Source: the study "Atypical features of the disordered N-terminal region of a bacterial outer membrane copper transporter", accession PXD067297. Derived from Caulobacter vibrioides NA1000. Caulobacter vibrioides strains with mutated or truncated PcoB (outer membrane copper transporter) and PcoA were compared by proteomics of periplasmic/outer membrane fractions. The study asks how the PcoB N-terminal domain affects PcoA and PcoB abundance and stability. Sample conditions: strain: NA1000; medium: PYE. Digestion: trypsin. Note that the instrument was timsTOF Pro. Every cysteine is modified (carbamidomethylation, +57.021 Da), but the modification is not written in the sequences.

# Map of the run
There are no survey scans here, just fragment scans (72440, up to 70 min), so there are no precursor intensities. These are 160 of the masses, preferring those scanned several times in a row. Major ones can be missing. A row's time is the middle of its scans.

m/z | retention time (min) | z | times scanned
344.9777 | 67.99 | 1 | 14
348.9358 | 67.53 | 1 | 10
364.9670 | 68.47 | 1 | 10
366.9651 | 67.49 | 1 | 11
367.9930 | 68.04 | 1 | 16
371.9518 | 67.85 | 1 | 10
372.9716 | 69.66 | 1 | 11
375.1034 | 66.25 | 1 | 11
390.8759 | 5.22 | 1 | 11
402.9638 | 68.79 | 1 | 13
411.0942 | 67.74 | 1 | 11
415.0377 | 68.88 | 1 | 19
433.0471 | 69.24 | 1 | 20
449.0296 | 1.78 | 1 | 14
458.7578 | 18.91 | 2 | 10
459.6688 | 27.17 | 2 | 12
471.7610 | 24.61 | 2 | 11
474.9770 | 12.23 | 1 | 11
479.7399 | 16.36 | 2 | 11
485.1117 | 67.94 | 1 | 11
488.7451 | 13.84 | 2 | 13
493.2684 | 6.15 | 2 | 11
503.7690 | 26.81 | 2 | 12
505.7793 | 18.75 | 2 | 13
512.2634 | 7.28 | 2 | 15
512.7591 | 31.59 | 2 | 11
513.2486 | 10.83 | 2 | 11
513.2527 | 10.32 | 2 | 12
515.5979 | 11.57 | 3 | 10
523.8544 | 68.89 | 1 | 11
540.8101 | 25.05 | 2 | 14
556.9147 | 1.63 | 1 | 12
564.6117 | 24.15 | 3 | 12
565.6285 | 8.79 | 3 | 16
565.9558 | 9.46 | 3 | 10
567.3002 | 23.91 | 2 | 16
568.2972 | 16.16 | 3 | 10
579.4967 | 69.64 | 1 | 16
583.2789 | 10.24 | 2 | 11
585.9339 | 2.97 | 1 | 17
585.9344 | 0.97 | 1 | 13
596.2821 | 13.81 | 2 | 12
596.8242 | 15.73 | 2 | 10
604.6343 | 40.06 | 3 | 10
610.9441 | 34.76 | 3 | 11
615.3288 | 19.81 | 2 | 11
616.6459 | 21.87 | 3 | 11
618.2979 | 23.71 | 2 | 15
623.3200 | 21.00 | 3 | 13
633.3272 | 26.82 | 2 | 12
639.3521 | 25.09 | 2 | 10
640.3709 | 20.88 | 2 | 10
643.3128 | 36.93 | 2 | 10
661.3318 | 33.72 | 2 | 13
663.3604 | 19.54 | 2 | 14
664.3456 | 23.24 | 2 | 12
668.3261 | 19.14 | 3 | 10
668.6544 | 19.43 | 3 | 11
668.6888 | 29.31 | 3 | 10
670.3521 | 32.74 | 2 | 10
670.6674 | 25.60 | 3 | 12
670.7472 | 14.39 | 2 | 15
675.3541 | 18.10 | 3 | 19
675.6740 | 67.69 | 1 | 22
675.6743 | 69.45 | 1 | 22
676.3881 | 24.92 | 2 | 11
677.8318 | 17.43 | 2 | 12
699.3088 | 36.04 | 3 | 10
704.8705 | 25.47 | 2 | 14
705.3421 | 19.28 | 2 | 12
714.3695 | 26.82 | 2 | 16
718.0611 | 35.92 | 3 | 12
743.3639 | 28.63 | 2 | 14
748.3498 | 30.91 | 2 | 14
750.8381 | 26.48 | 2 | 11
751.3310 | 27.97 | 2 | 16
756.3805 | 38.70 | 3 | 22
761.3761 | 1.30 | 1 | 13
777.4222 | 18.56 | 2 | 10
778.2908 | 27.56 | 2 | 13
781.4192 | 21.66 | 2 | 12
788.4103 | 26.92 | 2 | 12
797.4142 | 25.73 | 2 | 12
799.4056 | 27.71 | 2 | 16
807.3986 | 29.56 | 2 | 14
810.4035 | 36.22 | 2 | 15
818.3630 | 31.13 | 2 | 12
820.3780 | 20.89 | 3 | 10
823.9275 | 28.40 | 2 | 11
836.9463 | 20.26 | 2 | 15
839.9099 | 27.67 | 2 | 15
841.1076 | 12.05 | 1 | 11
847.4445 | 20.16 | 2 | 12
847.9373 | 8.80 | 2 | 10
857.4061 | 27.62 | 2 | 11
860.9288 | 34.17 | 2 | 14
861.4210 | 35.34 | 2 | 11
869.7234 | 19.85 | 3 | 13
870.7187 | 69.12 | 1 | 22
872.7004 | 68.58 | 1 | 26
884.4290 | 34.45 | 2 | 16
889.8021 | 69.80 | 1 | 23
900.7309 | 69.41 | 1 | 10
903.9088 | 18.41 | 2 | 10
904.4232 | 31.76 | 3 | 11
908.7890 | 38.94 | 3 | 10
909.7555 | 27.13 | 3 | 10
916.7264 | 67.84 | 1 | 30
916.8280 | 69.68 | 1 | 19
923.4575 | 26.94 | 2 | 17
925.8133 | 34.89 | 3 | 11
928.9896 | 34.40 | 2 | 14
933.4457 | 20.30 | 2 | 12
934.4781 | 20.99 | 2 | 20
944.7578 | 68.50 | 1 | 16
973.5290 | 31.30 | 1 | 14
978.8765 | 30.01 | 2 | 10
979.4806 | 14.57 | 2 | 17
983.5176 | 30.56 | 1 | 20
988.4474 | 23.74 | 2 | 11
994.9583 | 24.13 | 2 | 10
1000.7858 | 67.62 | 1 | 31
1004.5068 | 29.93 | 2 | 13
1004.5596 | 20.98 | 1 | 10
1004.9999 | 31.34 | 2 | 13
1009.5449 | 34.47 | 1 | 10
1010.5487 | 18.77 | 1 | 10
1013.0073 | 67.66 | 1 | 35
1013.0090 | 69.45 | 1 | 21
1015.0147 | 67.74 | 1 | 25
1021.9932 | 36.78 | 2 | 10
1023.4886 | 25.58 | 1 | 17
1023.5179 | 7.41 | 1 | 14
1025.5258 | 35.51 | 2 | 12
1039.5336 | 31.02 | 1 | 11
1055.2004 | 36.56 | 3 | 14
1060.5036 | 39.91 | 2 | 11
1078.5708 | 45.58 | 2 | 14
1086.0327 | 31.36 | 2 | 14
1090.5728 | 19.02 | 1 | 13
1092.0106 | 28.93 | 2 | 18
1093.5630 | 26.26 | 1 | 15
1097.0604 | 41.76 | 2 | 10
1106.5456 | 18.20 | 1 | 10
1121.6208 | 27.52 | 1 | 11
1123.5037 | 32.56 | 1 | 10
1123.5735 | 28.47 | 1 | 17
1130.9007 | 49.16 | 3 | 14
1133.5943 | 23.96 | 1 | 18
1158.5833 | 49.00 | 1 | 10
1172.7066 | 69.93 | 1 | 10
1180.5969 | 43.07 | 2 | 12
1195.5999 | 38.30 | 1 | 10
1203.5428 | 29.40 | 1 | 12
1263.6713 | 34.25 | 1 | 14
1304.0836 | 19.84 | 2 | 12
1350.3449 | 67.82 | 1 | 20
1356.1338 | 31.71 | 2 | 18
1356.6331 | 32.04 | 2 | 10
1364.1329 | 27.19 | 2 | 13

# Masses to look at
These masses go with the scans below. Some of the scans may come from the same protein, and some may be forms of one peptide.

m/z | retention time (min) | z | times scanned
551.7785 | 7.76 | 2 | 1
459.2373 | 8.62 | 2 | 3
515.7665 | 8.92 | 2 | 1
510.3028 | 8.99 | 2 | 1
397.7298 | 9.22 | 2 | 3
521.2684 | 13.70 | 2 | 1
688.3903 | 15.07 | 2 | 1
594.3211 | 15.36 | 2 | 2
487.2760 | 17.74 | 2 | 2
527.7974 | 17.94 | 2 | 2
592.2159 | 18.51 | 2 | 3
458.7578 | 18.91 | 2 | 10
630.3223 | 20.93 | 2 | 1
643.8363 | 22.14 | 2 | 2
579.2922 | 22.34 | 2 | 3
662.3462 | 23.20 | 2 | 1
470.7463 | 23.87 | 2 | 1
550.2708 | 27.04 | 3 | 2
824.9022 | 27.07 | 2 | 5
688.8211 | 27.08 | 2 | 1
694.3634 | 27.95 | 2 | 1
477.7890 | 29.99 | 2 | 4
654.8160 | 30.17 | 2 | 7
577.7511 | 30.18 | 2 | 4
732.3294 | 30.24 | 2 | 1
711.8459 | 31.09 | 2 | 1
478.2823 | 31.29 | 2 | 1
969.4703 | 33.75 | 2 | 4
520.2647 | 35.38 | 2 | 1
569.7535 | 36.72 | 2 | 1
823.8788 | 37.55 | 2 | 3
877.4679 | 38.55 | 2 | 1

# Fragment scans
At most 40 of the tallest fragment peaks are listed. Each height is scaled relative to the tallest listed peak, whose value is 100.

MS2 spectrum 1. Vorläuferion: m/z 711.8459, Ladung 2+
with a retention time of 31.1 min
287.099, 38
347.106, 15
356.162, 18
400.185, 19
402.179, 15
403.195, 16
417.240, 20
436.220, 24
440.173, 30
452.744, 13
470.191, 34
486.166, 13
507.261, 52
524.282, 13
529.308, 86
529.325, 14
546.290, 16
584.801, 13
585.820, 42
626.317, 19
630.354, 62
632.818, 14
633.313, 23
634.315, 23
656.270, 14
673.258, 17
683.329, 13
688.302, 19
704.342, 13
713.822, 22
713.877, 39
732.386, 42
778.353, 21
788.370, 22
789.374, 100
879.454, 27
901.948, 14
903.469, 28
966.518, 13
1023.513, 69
Fragment ions:
- y4, 417.240
- y5, 546.290
- y6, 633.313
- y7, 732.386
- y8, 879.454
- y10, 1023.513
- y12²⁺, 626.317
- y13²⁺, 683.329
- b3, 287.099
- b4, 400.185
- b5-NH3, 440.173
Candidates, best first:
* GNDLGSFVSEAQAK (99%)

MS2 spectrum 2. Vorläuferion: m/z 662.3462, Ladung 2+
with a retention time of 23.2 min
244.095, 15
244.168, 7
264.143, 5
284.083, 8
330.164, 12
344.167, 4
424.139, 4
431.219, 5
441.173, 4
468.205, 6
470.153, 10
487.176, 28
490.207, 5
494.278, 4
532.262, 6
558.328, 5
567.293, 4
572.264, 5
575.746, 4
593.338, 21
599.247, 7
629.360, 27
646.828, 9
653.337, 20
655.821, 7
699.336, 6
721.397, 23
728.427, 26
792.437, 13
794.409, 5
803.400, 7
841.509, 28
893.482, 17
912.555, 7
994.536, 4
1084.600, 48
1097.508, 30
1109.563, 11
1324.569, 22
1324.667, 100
Fragment ions:
- y5, 593.338
- y6, 721.397
- y7, 792.437
- y8, 893.482
- y9, 994.536
- y10, 1109.563
- b3, 330.164
- b4, 431.219
- b5, 532.262
- precursor-H2O²⁺, 653.337
Candidates, best first:
* LTDTTAQAAYLR (99%)

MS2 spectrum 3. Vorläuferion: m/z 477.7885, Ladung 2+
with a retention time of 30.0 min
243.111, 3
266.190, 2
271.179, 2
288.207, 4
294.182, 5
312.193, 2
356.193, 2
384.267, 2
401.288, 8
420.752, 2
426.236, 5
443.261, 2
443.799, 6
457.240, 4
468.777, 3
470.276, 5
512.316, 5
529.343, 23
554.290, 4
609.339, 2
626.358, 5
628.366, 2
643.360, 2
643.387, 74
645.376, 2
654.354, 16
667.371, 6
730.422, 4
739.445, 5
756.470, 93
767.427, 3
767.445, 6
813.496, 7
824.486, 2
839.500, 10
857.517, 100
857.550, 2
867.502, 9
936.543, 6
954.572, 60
Fragment ions:
- y2, 288.207
- y3, 401.288
- y4, 529.343
- y5, 643.387
- y6, 756.470
- y7, 857.517
- b3, 312.193
- b4, 426.236
- b5, 554.290
- b6, 667.371
- y2-NH3, 271.179
- y3-NH3, 384.267
- y4-NH3, 512.316
- y5-NH3, 626.358
- y6-NH3, 739.445
- y7-H2O, 839.500
- y7-NH3²⁺, 420.752
- b3-H2O, 294.182
- precursor-H2O²⁺, 468.777
- precursor, 954.572
- int INQ, 356.193
- int TINQ, 457.240
Candidates, best first:
* PTINQLIR (99%)

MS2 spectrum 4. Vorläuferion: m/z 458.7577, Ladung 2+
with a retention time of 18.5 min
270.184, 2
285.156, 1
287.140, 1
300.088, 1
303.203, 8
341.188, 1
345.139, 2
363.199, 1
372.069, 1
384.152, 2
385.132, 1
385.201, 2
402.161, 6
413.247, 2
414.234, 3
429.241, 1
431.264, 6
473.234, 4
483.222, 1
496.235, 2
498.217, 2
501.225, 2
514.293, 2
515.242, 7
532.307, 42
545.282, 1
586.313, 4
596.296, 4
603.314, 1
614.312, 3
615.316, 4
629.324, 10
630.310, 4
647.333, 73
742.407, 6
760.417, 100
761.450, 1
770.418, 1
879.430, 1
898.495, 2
Fragment ions:
- y3, 303.203
- y4, 431.264
- y5, 532.307
- y6, 647.333
- y7, 760.417
- b3, 270.184
- b4, 385.201
- b6, 614.312
- b8, 770.418
- y4-H2O, 413.247
- y4-NH3, 414.234
- y5-H2O, 514.293
- y6-H2O, 629.324
- y6-NH3, 630.310
- y7-H2O, 742.407
- b6-H2O, 596.296
- int QGV, 285.156
- int DTQ, 345.139
- int DTQG, 402.161
Candidates, best first:
* GVLDTQGVK (99%)

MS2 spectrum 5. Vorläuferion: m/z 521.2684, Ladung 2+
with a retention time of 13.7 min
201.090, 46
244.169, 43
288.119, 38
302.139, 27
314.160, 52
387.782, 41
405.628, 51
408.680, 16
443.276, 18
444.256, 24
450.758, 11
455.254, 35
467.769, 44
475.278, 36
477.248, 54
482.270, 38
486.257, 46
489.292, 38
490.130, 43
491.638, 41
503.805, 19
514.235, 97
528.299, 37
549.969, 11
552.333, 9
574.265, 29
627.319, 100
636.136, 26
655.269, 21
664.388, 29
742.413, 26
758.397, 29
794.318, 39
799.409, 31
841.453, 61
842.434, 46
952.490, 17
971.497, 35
Fragment ions:
- y4, 514.235
- y5, 627.319
- y5²⁺, 314.160
- y7, 841.453
- b2, 201.090
- b3, 302.139
- b5, 528.299
- y8-H2O, 952.490
Candidates, best first:
* AETLLSHDR (90%)

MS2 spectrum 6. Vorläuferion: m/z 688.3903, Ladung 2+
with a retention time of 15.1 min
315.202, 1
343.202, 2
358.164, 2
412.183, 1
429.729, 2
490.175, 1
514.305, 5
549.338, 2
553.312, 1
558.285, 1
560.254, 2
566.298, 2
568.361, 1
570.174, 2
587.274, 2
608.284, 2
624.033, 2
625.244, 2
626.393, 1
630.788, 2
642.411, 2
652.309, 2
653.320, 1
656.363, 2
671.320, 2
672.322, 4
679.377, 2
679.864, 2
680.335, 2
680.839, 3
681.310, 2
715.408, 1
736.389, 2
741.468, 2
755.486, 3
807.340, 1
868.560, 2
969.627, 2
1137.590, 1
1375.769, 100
Fragment ions:
- y4, 514.305
- y5, 642.411
- y6, 755.486
- y7, 868.560
- y8, 969.627
- y10²⁺, 549.338
- precursor-H2O²⁺, 679.377
- precursor-NH3²⁺, 679.864
- precursor, 1375.769
Candidates, best first:
* YDGATLIKPNRK (90%)

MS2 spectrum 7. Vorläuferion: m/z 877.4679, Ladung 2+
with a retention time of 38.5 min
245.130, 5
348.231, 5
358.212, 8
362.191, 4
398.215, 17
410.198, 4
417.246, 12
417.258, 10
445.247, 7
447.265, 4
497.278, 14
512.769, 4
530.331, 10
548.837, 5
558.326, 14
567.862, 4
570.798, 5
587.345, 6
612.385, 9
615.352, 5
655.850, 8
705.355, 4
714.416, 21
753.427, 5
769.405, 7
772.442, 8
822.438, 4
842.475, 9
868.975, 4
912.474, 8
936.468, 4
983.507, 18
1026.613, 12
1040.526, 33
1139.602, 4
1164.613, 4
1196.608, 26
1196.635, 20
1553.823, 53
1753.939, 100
Fragment ions:
- y3, 398.215
- y4, 497.278
- y8, 912.474
- y9, 983.507
- y10, 1040.526
- y11, 1139.602
- y12, 1196.608
- y15, 1553.823
- b4, 445.247
- b5, 558.326
- b6, 615.352
- b7, 714.416
- b9, 842.475
- b8-H2O, 753.427
- a5, 530.331
- precursor-NH3²⁺, 868.975
- precursor, 1753.939
- int PF, 245.130
- int PFI, 358.212
Candidates, best first:
* LSPFIGVGAGTAWVHNK (99%)

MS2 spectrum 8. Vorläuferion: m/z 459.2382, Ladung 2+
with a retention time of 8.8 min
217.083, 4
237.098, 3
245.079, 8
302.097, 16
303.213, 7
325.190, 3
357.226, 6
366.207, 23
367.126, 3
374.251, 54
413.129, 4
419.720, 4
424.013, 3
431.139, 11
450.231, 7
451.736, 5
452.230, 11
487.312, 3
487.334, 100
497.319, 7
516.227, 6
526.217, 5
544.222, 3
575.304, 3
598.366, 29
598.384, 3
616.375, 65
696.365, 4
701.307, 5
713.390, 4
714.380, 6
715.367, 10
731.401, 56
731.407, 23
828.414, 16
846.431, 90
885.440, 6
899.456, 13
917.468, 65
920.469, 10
Fragment ions:
- y2, 303.213
- y3, 374.251
- y4, 487.334
- y5, 616.375
- y6, 731.407
- y6²⁺, 366.207
- y7, 846.431
- b3, 302.097
- b4, 431.139
- b5, 544.222
- y3-NH3, 357.226
- y5-H2O, 598.366
- y6-H2O, 713.390
- y6-NH3, 714.380
- y7-H2O, 828.414
- b4-H2O, 413.129
- b5-H2O, 526.217
- a5, 516.227
- precursor-H2O²⁺, 450.231
- precursor, 917.468
Candidates, best first:
* ADDELAKR (99%)

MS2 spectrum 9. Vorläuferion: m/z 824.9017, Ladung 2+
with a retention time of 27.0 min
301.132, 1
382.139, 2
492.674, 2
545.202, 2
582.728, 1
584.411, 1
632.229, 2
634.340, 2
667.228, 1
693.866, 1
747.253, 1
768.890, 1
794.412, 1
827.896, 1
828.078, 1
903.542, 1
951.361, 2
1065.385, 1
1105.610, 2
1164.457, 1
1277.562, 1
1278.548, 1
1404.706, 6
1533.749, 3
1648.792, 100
Fragment ions:
- y5, 584.411
- y11²⁺, 634.340
- y12, 1404.706
- y13, 1533.749
- b3, 382.139
- b4, 545.202
- b5, 632.229
- b6, 747.253
- b8, 951.361
- b9, 1065.385
- b10, 1164.457
- b10²⁺, 582.728
- b11, 1277.562
- y12-H2O²⁺, 693.866
- precursor, 1648.792
Candidates, best first:
* DEHYSDFGNVLKPK (99%)

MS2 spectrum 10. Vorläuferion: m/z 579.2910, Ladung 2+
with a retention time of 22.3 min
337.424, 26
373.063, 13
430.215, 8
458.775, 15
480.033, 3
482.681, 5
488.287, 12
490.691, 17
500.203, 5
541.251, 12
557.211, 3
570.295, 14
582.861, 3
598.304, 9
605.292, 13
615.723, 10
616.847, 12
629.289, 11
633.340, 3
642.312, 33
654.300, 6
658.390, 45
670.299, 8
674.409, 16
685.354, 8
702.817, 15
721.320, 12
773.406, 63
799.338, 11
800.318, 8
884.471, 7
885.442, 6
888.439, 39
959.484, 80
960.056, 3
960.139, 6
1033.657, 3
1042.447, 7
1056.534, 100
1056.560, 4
Fragment ions:
- y4, 488.287
- y6, 658.390
- y7, 773.406
- y8, 888.439
- y9, 959.484
- y10, 1056.534
- b5, 500.203
- b6, 557.211
- b7, 670.299
- a7, 642.312
- precursor-H2O²⁺, 570.295
Candidates, best first:
* TPADDGLIEAR (99%)

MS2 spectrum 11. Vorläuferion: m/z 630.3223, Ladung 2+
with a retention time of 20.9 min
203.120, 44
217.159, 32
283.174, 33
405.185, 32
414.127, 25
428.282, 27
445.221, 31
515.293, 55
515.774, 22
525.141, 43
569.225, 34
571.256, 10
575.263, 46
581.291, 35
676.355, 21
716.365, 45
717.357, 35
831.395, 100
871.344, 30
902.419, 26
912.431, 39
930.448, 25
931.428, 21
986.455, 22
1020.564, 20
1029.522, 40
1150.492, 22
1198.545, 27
Fragment ions:
- y5, 515.293
- y7, 716.365
- y8, 831.395
- y9, 930.448
- y10, 1029.522
- a2, 203.120
Candidates, best first:
* VMVVDSNPATAR (90%)

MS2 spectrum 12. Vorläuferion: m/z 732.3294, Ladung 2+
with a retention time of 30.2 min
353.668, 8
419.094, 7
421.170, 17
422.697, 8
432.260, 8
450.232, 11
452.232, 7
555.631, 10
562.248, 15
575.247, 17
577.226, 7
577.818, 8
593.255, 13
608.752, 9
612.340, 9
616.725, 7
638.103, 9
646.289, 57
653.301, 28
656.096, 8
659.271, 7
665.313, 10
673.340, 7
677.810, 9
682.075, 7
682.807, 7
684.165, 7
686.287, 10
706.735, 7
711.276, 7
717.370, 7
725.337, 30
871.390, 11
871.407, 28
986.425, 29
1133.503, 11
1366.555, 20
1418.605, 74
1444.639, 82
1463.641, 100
Fragment ions:
- y5, 653.301
- y7, 871.407
- y8, 986.425
- y9, 1133.503
- y11²⁺, 646.289
- b6, 593.255
- y6-H2O²⁺, 353.668
- b6-H2O, 575.247
- int TGFD, 421.170
Candidates, best first:
* TATGFDFASNYNR (99%)

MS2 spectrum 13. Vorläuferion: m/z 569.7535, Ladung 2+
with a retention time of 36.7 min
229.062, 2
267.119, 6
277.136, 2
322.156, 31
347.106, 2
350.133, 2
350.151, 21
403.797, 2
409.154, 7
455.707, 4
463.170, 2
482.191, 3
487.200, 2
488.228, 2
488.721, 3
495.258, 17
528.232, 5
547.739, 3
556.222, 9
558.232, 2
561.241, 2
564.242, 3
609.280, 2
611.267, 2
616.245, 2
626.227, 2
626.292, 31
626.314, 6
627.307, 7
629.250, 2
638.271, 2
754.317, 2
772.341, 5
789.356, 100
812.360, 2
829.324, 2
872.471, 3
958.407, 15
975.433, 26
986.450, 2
Fragment ions:
- y4, 495.258
- y5, 626.292
- y6, 789.356
- y7, 975.433
- y7²⁺, 488.228
- b2, 350.151
- y5-NH3, 609.280
- y6-NH3, 772.341
- y7-NH3, 958.407
- a2, 322.156
- precursor-NH3²⁺, 561.241
- int YMN, 409.154
- int YMNF, 556.222
Candidates, best first:
* YWYMNFSK (98%)

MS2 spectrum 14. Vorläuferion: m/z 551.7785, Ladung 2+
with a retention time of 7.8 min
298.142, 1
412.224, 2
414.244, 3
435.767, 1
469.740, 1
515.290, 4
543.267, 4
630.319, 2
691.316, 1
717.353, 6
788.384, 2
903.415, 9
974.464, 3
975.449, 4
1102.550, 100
Fragment ions:
- y4, 414.244
- y5, 515.290
- y6, 630.319
- y7, 717.353
- y8, 788.384
- y9, 903.415
- y10, 974.464
- b3-NH3, 298.142
- precursor-NH3²⁺, 543.267
- precursor, 1102.550
Candidates, best first:
* KADASDTPAAR (99%)

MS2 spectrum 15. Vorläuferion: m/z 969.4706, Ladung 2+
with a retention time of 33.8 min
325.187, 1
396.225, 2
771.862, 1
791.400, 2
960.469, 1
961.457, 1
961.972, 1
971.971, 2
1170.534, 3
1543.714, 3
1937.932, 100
Fragment ions:
- y8, 791.400
- y11, 1170.534
- y14²⁺, 771.862
- b4, 396.225
- precursor-H2O²⁺, 960.469
- precursor, 1937.932
Candidates, best first:
* APNLPQFYSEGASVSNTR (60%)

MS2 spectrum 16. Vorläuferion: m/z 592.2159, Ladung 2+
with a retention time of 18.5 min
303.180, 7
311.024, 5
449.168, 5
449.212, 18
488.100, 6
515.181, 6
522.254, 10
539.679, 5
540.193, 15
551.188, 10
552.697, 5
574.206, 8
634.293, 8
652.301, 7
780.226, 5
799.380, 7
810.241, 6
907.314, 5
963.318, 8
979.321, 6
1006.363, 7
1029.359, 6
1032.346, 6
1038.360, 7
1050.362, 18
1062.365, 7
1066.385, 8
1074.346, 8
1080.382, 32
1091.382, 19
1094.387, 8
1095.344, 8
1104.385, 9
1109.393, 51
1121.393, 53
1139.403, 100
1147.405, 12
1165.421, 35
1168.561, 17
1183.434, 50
Fragment ions: none
Candidates, best first: no confident match

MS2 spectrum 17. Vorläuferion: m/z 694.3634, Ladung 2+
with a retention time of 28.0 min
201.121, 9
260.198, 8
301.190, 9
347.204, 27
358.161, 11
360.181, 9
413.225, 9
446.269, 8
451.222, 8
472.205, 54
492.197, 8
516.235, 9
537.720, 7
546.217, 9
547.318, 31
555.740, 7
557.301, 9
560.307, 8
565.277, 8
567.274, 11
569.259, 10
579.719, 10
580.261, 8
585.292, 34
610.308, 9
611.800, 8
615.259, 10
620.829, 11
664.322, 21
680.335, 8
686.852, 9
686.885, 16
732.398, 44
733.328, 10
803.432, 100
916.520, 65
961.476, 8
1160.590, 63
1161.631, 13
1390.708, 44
Fragment ions:
- y3, 347.204
- y4, 446.269
- y5, 547.318
- y7, 732.398
- y8, 803.432
- y9, 916.520
- y11, 1160.590
- b4, 472.205
- b5, 585.292
- b5-H2O, 567.274
- int TV, 201.121
- int IDE, 358.161
Candidates, best first:
* NIDEIANATVATR (99%)

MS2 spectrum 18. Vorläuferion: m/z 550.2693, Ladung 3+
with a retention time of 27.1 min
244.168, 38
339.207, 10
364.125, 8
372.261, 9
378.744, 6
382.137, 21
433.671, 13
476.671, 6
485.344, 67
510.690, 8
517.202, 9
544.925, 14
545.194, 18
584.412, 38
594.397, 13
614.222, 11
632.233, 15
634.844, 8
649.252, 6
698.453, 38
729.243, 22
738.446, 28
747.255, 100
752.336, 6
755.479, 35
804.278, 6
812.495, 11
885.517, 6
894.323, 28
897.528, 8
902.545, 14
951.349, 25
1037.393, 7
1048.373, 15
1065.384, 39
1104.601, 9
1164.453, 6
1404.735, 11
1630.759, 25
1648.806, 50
Same neutral mass as scan 9, in a different charge state and at about the same time. Shared peaks include scan 9's b4, b5, b6, b8, b9, b10, y5 and y12.
Fragment ions:
- y2, 244.168
- y3, 372.261
- y4, 485.344
- y5, 584.412
- y6, 698.453
- y7, 755.479
- y8, 902.545
- y10, 1104.601
- y12, 1404.735
- b3, 382.137
- b4, 545.194
- b5, 632.233
- b6, 747.255
- b7, 894.323
- b8, 951.349
- b9, 1065.384
- b10, 1164.453
- y7-NH3, 738.446
- y8-NH3, 885.517
- b3-H2O, 364.125
- b5-H2O, 614.222
- b6-H2O, 729.243
- b9-NH3, 1048.373
- a4, 517.202
- a9, 1037.393
Candidates, best first:
* DEHYSDFGNVLKPK (99%)

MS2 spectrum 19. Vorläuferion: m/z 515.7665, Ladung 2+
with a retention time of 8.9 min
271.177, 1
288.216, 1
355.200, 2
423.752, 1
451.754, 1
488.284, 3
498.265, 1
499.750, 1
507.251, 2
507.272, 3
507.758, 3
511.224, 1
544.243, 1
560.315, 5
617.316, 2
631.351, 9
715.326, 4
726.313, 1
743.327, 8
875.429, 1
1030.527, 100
Fragment ions:
- y4, 488.284
- y5, 617.316
- b6, 743.327
- y2-NH3, 271.177
- b6-NH3, 726.313
- precursor-NH3²⁺, 507.251
- precursor, 1030.527
Candidates, best first:
* REQEAELR (90%)

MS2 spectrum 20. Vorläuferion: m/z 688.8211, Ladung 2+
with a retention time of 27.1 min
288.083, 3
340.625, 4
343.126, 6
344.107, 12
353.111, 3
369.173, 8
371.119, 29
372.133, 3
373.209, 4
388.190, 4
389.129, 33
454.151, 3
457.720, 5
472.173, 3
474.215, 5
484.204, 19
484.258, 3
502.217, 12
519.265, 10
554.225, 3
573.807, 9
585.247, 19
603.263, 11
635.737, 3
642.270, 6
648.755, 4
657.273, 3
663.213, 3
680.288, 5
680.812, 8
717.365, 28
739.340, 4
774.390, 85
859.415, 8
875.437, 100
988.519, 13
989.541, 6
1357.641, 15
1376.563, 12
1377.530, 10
Fragment ions:
- y4, 519.265
- y6, 717.365
- y7, 774.390
- y8, 875.437
- y9, 988.519
- y11²⁺, 573.807
- b3, 288.083
- b4, 389.129
- b5, 502.217
- b6, 603.263
- b4-H2O, 371.119
- b5-H2O, 484.204
- b6-H2O, 585.247
- b7-H2O, 642.270
- int GTIT, 373.209
Candidates, best first:
* DDGTITGPTGTWR (99%)

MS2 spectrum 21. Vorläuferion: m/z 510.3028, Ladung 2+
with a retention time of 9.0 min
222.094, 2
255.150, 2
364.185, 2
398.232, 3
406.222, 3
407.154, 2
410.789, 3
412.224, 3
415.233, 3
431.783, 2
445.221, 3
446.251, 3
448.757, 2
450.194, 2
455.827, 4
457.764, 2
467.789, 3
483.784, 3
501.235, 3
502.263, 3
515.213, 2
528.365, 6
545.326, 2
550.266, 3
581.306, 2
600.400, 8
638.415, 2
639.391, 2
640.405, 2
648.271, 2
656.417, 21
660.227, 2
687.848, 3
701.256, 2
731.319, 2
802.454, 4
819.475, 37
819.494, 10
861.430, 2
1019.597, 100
Fragment ions:
- y4, 528.365
- y6, 656.417
- y7, 819.475
- b3, 364.185
- y6-NH3, 639.391
- y7-NH3, 802.454
- precursor, 1019.597
Candidates, best first:
* SLYGAKRPK (90%)

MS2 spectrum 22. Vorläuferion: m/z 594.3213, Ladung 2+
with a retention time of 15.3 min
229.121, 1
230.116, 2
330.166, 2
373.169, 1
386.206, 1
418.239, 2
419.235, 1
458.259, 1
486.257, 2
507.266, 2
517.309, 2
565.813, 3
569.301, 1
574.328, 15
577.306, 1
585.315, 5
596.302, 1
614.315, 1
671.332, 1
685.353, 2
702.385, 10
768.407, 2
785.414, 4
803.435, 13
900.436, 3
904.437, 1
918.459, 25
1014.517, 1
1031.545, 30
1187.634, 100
Compared with scan 4, the neutral mass is about 271.13 Da heavier. Recurring here: that scan's b6. Shifted by that mass: scan 4's y3 to 574.328 (y5 here), y4 to 702.385 (y6 here), y5 to 803.435 (y7 here), y6 to 918.459 (y8 here), y7 to 1031.545 (y9 here).
Fragment ions:
- y3, 418.239
- y4, 517.309
- y5, 574.328
- y6, 702.385
- y7, 803.435
- y8, 918.459
- y9, 1031.545
- y10²⁺, 565.813
- b5, 486.257
- b6, 614.315
- b7, 671.332
- b10²⁺, 507.266
- y6-NH3, 685.353
- y7-H2O, 785.414
- y8-H2O, 900.436
- y9-NH3, 1014.517
- b6-H2O, 596.302
- a5, 458.259
- precursor-H2O²⁺, 585.315
- precursor, 1187.634
- int LDT, 330.166
Candidates, best first:
* GVLDTQGVKDR (99%)

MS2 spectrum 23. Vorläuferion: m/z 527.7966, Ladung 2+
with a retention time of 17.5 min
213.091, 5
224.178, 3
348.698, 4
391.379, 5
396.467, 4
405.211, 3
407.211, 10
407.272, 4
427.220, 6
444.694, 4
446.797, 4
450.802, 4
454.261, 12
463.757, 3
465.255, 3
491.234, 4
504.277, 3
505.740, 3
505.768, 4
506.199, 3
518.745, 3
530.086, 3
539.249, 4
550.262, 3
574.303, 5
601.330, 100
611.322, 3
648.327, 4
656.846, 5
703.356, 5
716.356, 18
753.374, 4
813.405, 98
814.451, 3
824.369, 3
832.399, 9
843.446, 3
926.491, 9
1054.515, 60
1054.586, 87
Fragment ions:
- y3, 405.211
- y4, 504.277
- y5, 601.330
- y6, 716.356
- y7, 813.405
- y7²⁺, 407.211
- y8, 926.491
- y8²⁺, 463.757
- b4, 454.261
- b2-H2O, 224.178
- precursor, 1054.586
- int PVET, 427.220
Candidates, best first:
* KLPDPVETR (99%)

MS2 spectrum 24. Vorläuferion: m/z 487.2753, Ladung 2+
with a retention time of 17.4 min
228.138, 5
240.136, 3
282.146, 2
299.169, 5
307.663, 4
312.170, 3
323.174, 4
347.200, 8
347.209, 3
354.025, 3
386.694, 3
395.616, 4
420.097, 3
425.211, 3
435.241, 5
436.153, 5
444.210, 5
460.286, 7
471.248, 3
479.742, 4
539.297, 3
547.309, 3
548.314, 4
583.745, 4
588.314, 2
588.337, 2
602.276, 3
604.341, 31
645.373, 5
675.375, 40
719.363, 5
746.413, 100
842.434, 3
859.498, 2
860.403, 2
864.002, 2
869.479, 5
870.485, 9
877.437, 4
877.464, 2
Fragment ions:
- y3, 347.200
- y4, 460.286
- y5, 547.309
- y6, 604.341
- y7, 675.375
- y8, 746.413
- y9, 859.498
- b2, 228.138
- b3, 299.169
- b3-NH3, 282.146
Candidates, best first:
* NIAAGSIATR (99%)

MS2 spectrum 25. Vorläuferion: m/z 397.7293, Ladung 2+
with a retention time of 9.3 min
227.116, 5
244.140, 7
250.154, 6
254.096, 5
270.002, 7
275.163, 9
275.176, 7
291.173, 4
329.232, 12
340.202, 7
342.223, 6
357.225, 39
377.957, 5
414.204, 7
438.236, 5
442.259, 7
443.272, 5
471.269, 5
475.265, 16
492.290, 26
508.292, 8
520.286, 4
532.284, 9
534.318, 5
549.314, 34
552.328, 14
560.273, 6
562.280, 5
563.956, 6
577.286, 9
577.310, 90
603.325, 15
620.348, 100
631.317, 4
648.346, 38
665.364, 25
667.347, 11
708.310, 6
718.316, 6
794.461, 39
Fragment ions:
- y3, 275.176
- y4, 438.236
- b2, 244.140
- b3, 357.225
- b4, 520.286
- b5, 577.310
- b6, 648.346
- y6-H2O, 620.348
- b2-NH3, 227.116
- b3-NH3, 340.202
- b6-NH3, 631.317
- a3, 329.232
- a5, 549.314
Candidates, best first:
* RSLYGAK (95%)

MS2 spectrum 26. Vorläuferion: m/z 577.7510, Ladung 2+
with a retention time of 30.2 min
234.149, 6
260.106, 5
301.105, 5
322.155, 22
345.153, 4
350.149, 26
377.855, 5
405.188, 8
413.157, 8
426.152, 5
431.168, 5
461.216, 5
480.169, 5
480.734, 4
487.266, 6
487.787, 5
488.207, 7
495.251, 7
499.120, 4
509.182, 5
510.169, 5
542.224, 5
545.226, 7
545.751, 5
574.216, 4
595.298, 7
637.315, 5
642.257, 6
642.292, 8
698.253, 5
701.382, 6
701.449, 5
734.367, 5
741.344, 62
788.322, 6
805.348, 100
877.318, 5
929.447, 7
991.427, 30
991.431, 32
Compared with scan 13, the neutral mass is about 15.99 Da heavier. Shared peaks include that scan's b2 and y4. Moved by the same mass: scan 13's y5 to 642.292, y6 to 805.348, y7 to 991.431.
Fragment ions:
- y2, 234.149
- y4, 495.251
- y5, 642.292
- y6, 805.348
- y7, 991.431
- b2, 350.149
- y6-NH3, 788.322
- a2, 322.155
- precursor-CH4SO²⁺, 545.751
Candidates, best first:
* YWYM(+15.99)NFSK (99%)

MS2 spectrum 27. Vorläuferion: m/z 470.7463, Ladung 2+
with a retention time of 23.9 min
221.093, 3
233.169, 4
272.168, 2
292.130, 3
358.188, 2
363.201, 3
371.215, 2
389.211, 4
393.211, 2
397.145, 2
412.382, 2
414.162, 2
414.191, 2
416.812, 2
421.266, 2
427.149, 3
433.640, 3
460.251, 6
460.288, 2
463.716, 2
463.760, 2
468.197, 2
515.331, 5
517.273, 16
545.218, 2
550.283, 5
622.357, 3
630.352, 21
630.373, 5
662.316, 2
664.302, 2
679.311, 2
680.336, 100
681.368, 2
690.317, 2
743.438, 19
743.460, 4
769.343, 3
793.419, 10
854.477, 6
Fragment ions:
- y3, 389.211
- y4, 460.251
- y5, 517.273
- y6, 680.336
- y7, 793.419
- int YG, 221.093
- int YGA, 292.130
Candidates, best first:
* FIYGAVDR (99%)

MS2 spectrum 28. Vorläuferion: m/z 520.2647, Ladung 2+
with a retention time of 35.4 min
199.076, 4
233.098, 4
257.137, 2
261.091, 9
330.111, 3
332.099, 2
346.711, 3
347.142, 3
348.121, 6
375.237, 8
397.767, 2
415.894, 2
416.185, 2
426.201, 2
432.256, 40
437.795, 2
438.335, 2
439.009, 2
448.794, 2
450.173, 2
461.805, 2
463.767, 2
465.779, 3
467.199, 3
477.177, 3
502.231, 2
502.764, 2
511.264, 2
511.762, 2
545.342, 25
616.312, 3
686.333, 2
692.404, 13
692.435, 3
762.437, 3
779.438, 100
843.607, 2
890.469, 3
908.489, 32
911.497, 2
Fragment ions:
- y3, 375.237
- y4, 432.256
- y5, 545.342
- y6, 692.404
- y6²⁺, 346.711
- y7, 779.438
- y8, 908.489
- b2, 261.091
- b3, 348.121
- y8-H2O, 890.469
- b3-H2O, 330.111
- b4-H2O, 477.177
- a2, 233.098
- precursor-H2O²⁺, 511.264
- precursor-NH3²⁺, 511.762
Candidates, best first:
* MESFLGSIR (99%)

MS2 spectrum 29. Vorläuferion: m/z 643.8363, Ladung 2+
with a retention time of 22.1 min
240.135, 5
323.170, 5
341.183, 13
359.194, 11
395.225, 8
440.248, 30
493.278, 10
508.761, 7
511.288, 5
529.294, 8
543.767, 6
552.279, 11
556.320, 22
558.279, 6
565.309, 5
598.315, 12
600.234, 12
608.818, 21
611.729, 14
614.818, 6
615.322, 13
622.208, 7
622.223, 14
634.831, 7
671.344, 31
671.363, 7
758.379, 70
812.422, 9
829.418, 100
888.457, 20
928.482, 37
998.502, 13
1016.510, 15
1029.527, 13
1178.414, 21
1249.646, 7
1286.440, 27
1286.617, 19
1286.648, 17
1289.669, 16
Fragment ions:
- y7, 758.379
- y9, 928.482
- b4, 359.194
- b6, 529.294
- b4-H2O, 341.183
- b6-H2O, 511.288
- precursor-H2O²⁺, 634.831
Candidates, best first:
* ASSLAVGDPREGK (40%)

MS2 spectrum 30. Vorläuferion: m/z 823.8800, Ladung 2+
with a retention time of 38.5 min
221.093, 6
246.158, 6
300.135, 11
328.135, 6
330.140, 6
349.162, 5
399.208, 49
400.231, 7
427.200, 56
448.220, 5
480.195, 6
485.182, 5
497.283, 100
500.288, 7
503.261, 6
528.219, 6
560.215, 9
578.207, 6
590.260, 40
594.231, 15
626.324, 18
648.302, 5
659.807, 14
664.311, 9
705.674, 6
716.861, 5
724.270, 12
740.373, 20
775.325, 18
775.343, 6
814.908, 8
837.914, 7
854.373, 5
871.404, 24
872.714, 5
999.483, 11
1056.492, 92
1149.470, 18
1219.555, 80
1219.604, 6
Fragment ions: none
Candidates, best first: unknown

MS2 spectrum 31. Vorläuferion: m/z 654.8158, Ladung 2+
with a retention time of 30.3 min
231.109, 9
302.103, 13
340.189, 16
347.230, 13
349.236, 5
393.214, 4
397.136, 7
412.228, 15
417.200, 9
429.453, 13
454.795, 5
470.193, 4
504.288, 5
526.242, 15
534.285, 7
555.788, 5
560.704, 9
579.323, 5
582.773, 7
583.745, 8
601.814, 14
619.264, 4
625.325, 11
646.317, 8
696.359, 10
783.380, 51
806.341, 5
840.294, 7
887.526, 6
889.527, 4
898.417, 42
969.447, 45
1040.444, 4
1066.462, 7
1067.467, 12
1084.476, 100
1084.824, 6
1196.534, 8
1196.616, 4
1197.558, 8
Fragment ions:
- y6, 783.380
- y7, 969.447
- b3, 340.189
- precursor-NH3²⁺, 646.317
Candidates, best first:
* EIPWNAPYYR (60%)

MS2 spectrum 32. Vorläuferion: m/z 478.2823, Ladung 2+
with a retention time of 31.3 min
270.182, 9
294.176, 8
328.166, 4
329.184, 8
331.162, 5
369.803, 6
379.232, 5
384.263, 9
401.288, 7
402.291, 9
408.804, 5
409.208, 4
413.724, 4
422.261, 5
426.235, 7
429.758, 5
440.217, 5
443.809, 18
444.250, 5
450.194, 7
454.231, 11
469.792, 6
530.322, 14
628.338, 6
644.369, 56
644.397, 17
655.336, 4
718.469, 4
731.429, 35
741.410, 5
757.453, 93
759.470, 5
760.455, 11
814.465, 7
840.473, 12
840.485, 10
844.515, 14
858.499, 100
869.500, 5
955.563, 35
Compared with scan 3, the neutral mass is about 0.99 Da heavier. Recurring here: scan 3's b4 and y3. Shifted by that mass: scan 3's y4 to 530.322, y5 to 644.369, y6 to 757.453, y7 to 858.499.
Fragment ions:
- y3, 401.288
- y4, 530.322
- y5, 644.369
- y6, 757.453
- y6²⁺, 379.232
- y7, 858.499
- y7²⁺, 429.758
- b4, 426.235
- y3-NH3, 384.263
- y7-H2O, 840.485
- b3-H2O, 294.176
- b4-NH3, 409.208
- int TIN, 329.184
Candidates, best first:
* PTINQ(+0.98)LIR (98%)

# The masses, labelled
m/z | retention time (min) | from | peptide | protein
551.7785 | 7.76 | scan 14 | KADASDTPAAR | cleD
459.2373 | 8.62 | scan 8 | ADDELAKR | tig
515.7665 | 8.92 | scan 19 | REQEAELR | histidine kinase (A0A0H3C728)
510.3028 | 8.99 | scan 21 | SLYGAKRPK | rpsL
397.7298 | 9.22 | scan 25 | RSLYGAK | rpsL
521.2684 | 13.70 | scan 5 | AETLLSHDR | TonB-dependent receptor (A0A0H3C5U6)
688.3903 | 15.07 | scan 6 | YDGATLIKPNRK | hldE
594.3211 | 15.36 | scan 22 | GVLDTQGVKDR | rpsL
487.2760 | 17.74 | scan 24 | NIAAGSIATR | purC1
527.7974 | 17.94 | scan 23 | KLPDPVETR | Gluconate 2-dehydrogenase/glyoxylate reductase/hydroxypyruvate reductase (A0A0H3CE75)
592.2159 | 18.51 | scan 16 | unassigned | -
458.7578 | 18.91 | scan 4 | GVLDTQGVK | rpsL
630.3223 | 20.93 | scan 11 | VMVVDSNPATAR | cleD
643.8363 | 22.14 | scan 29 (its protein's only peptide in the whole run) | ASSLAVGDPREGK (only a guess) | Aldehyde dehydrogenase (A0A0H3C9W8), if the peptide is right (rests on one peptide)
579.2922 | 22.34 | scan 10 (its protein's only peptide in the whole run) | TPADDGLIEAR | Uncharacterized protein (A0A0H3CBH3) (rests on one peptide)
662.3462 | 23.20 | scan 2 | LTDTTAQAAYLR | AcrB-family cation/multidrug efflux pump (A0A0H3CBK5)
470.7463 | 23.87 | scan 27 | FIYGAVDR | hldE
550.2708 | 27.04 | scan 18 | DEHYSDFGNVLKPK | TonB-dependent outer membrane receptor (A0A0H3C8G9)
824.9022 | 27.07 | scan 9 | DEHYSDFGNVLKPK | TonB-dependent outer membrane receptor (A0A0H3C8G9)
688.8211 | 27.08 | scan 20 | DDGTITGPTGTWR | Lipoprotein (A0A0H3C5B8)
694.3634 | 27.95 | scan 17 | NIDEIANATVATR | AcrB-family cation/multidrug efflux pump (A0A0H3CBK5)
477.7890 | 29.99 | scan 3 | PTINQLIR | rpsL
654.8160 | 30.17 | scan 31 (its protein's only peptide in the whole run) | EIPWNAPYYR (uncertain) | Acetyltransferase (A0A0H3CBE9), if the peptide is right (rests on one peptide)
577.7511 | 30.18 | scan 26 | YWYM(+15.99)NFSK | TonB-dependent outer membrane receptor (A0A0H3C8G9)
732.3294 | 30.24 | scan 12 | TATGFDFASNYNR | TonB-dependent receptor (A0A0H3C5U6)
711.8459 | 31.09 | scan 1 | GNDLGSFVSEAQAK | AcrB-family cation/multidrug efflux pump (A0A0H3CBK5)
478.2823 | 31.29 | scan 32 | PTINQ(+0.98)LIR | rpsL
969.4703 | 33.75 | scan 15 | APNLPQFYSEGASVSNTR (uncertain) | TonB-dependent outer membrane receptor (A0A0H3C8G9), if the peptide is right
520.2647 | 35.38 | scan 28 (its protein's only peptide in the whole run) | MESFLGSIR | fliF (rests on one peptide)
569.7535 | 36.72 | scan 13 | YWYMNFSK | TonB-dependent outer membrane receptor (A0A0H3C8G9)
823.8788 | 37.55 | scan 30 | unassigned | -
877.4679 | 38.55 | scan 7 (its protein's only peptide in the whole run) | LSPFIGVGAGTAWVHNK | OmpA-like domain-containing protein (A0A290MRB0) (rests on one peptide)

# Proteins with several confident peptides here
- Scans 1, 2 and 17: 3 peptides of AcrB-family cation/multidrug efflux pump (CCNA_02809, A0A0H3CBK5). These scans cover residues 177-188, 270-282 and 863-876 of its 1080 residues.
- Scans 3, 4, 21, 22, 25 and 32: 5 peptides of Small ribosomal subunit protein uS12 (rpsL, B8H416). These scans cover residues 2-9, 100-110 and 114-123 of its 123 residues.
- Scans 5 and 12: 2 peptides of TonB-dependent receptor (CCNA_00598, A0A0H3C5U6). These scans cover residues 192-204 and 949-957 of its 976 residues.
- Scans 6 and 27: 2 peptides of Bifunctional protein HldE (hldE, Q9A2C5). These scans cover residues 28-35 and 192-203 of its 483 residues.
- Scans 9, 13, 18 and 26: 2 peptides of TonB-dependent outer membrane receptor (CCNA_01034, A0A0H3C8G9). These scans cover residues 739-752 and 1085-1092 of its 1094 residues. Scan 15 may belong here too.
- Scans 11 and 14: 2 peptides of Two-component receiver protein CleD (cleD, A0A0H3CCM2). These scans cover residues 21-32 and 170-180 of its 269 residues.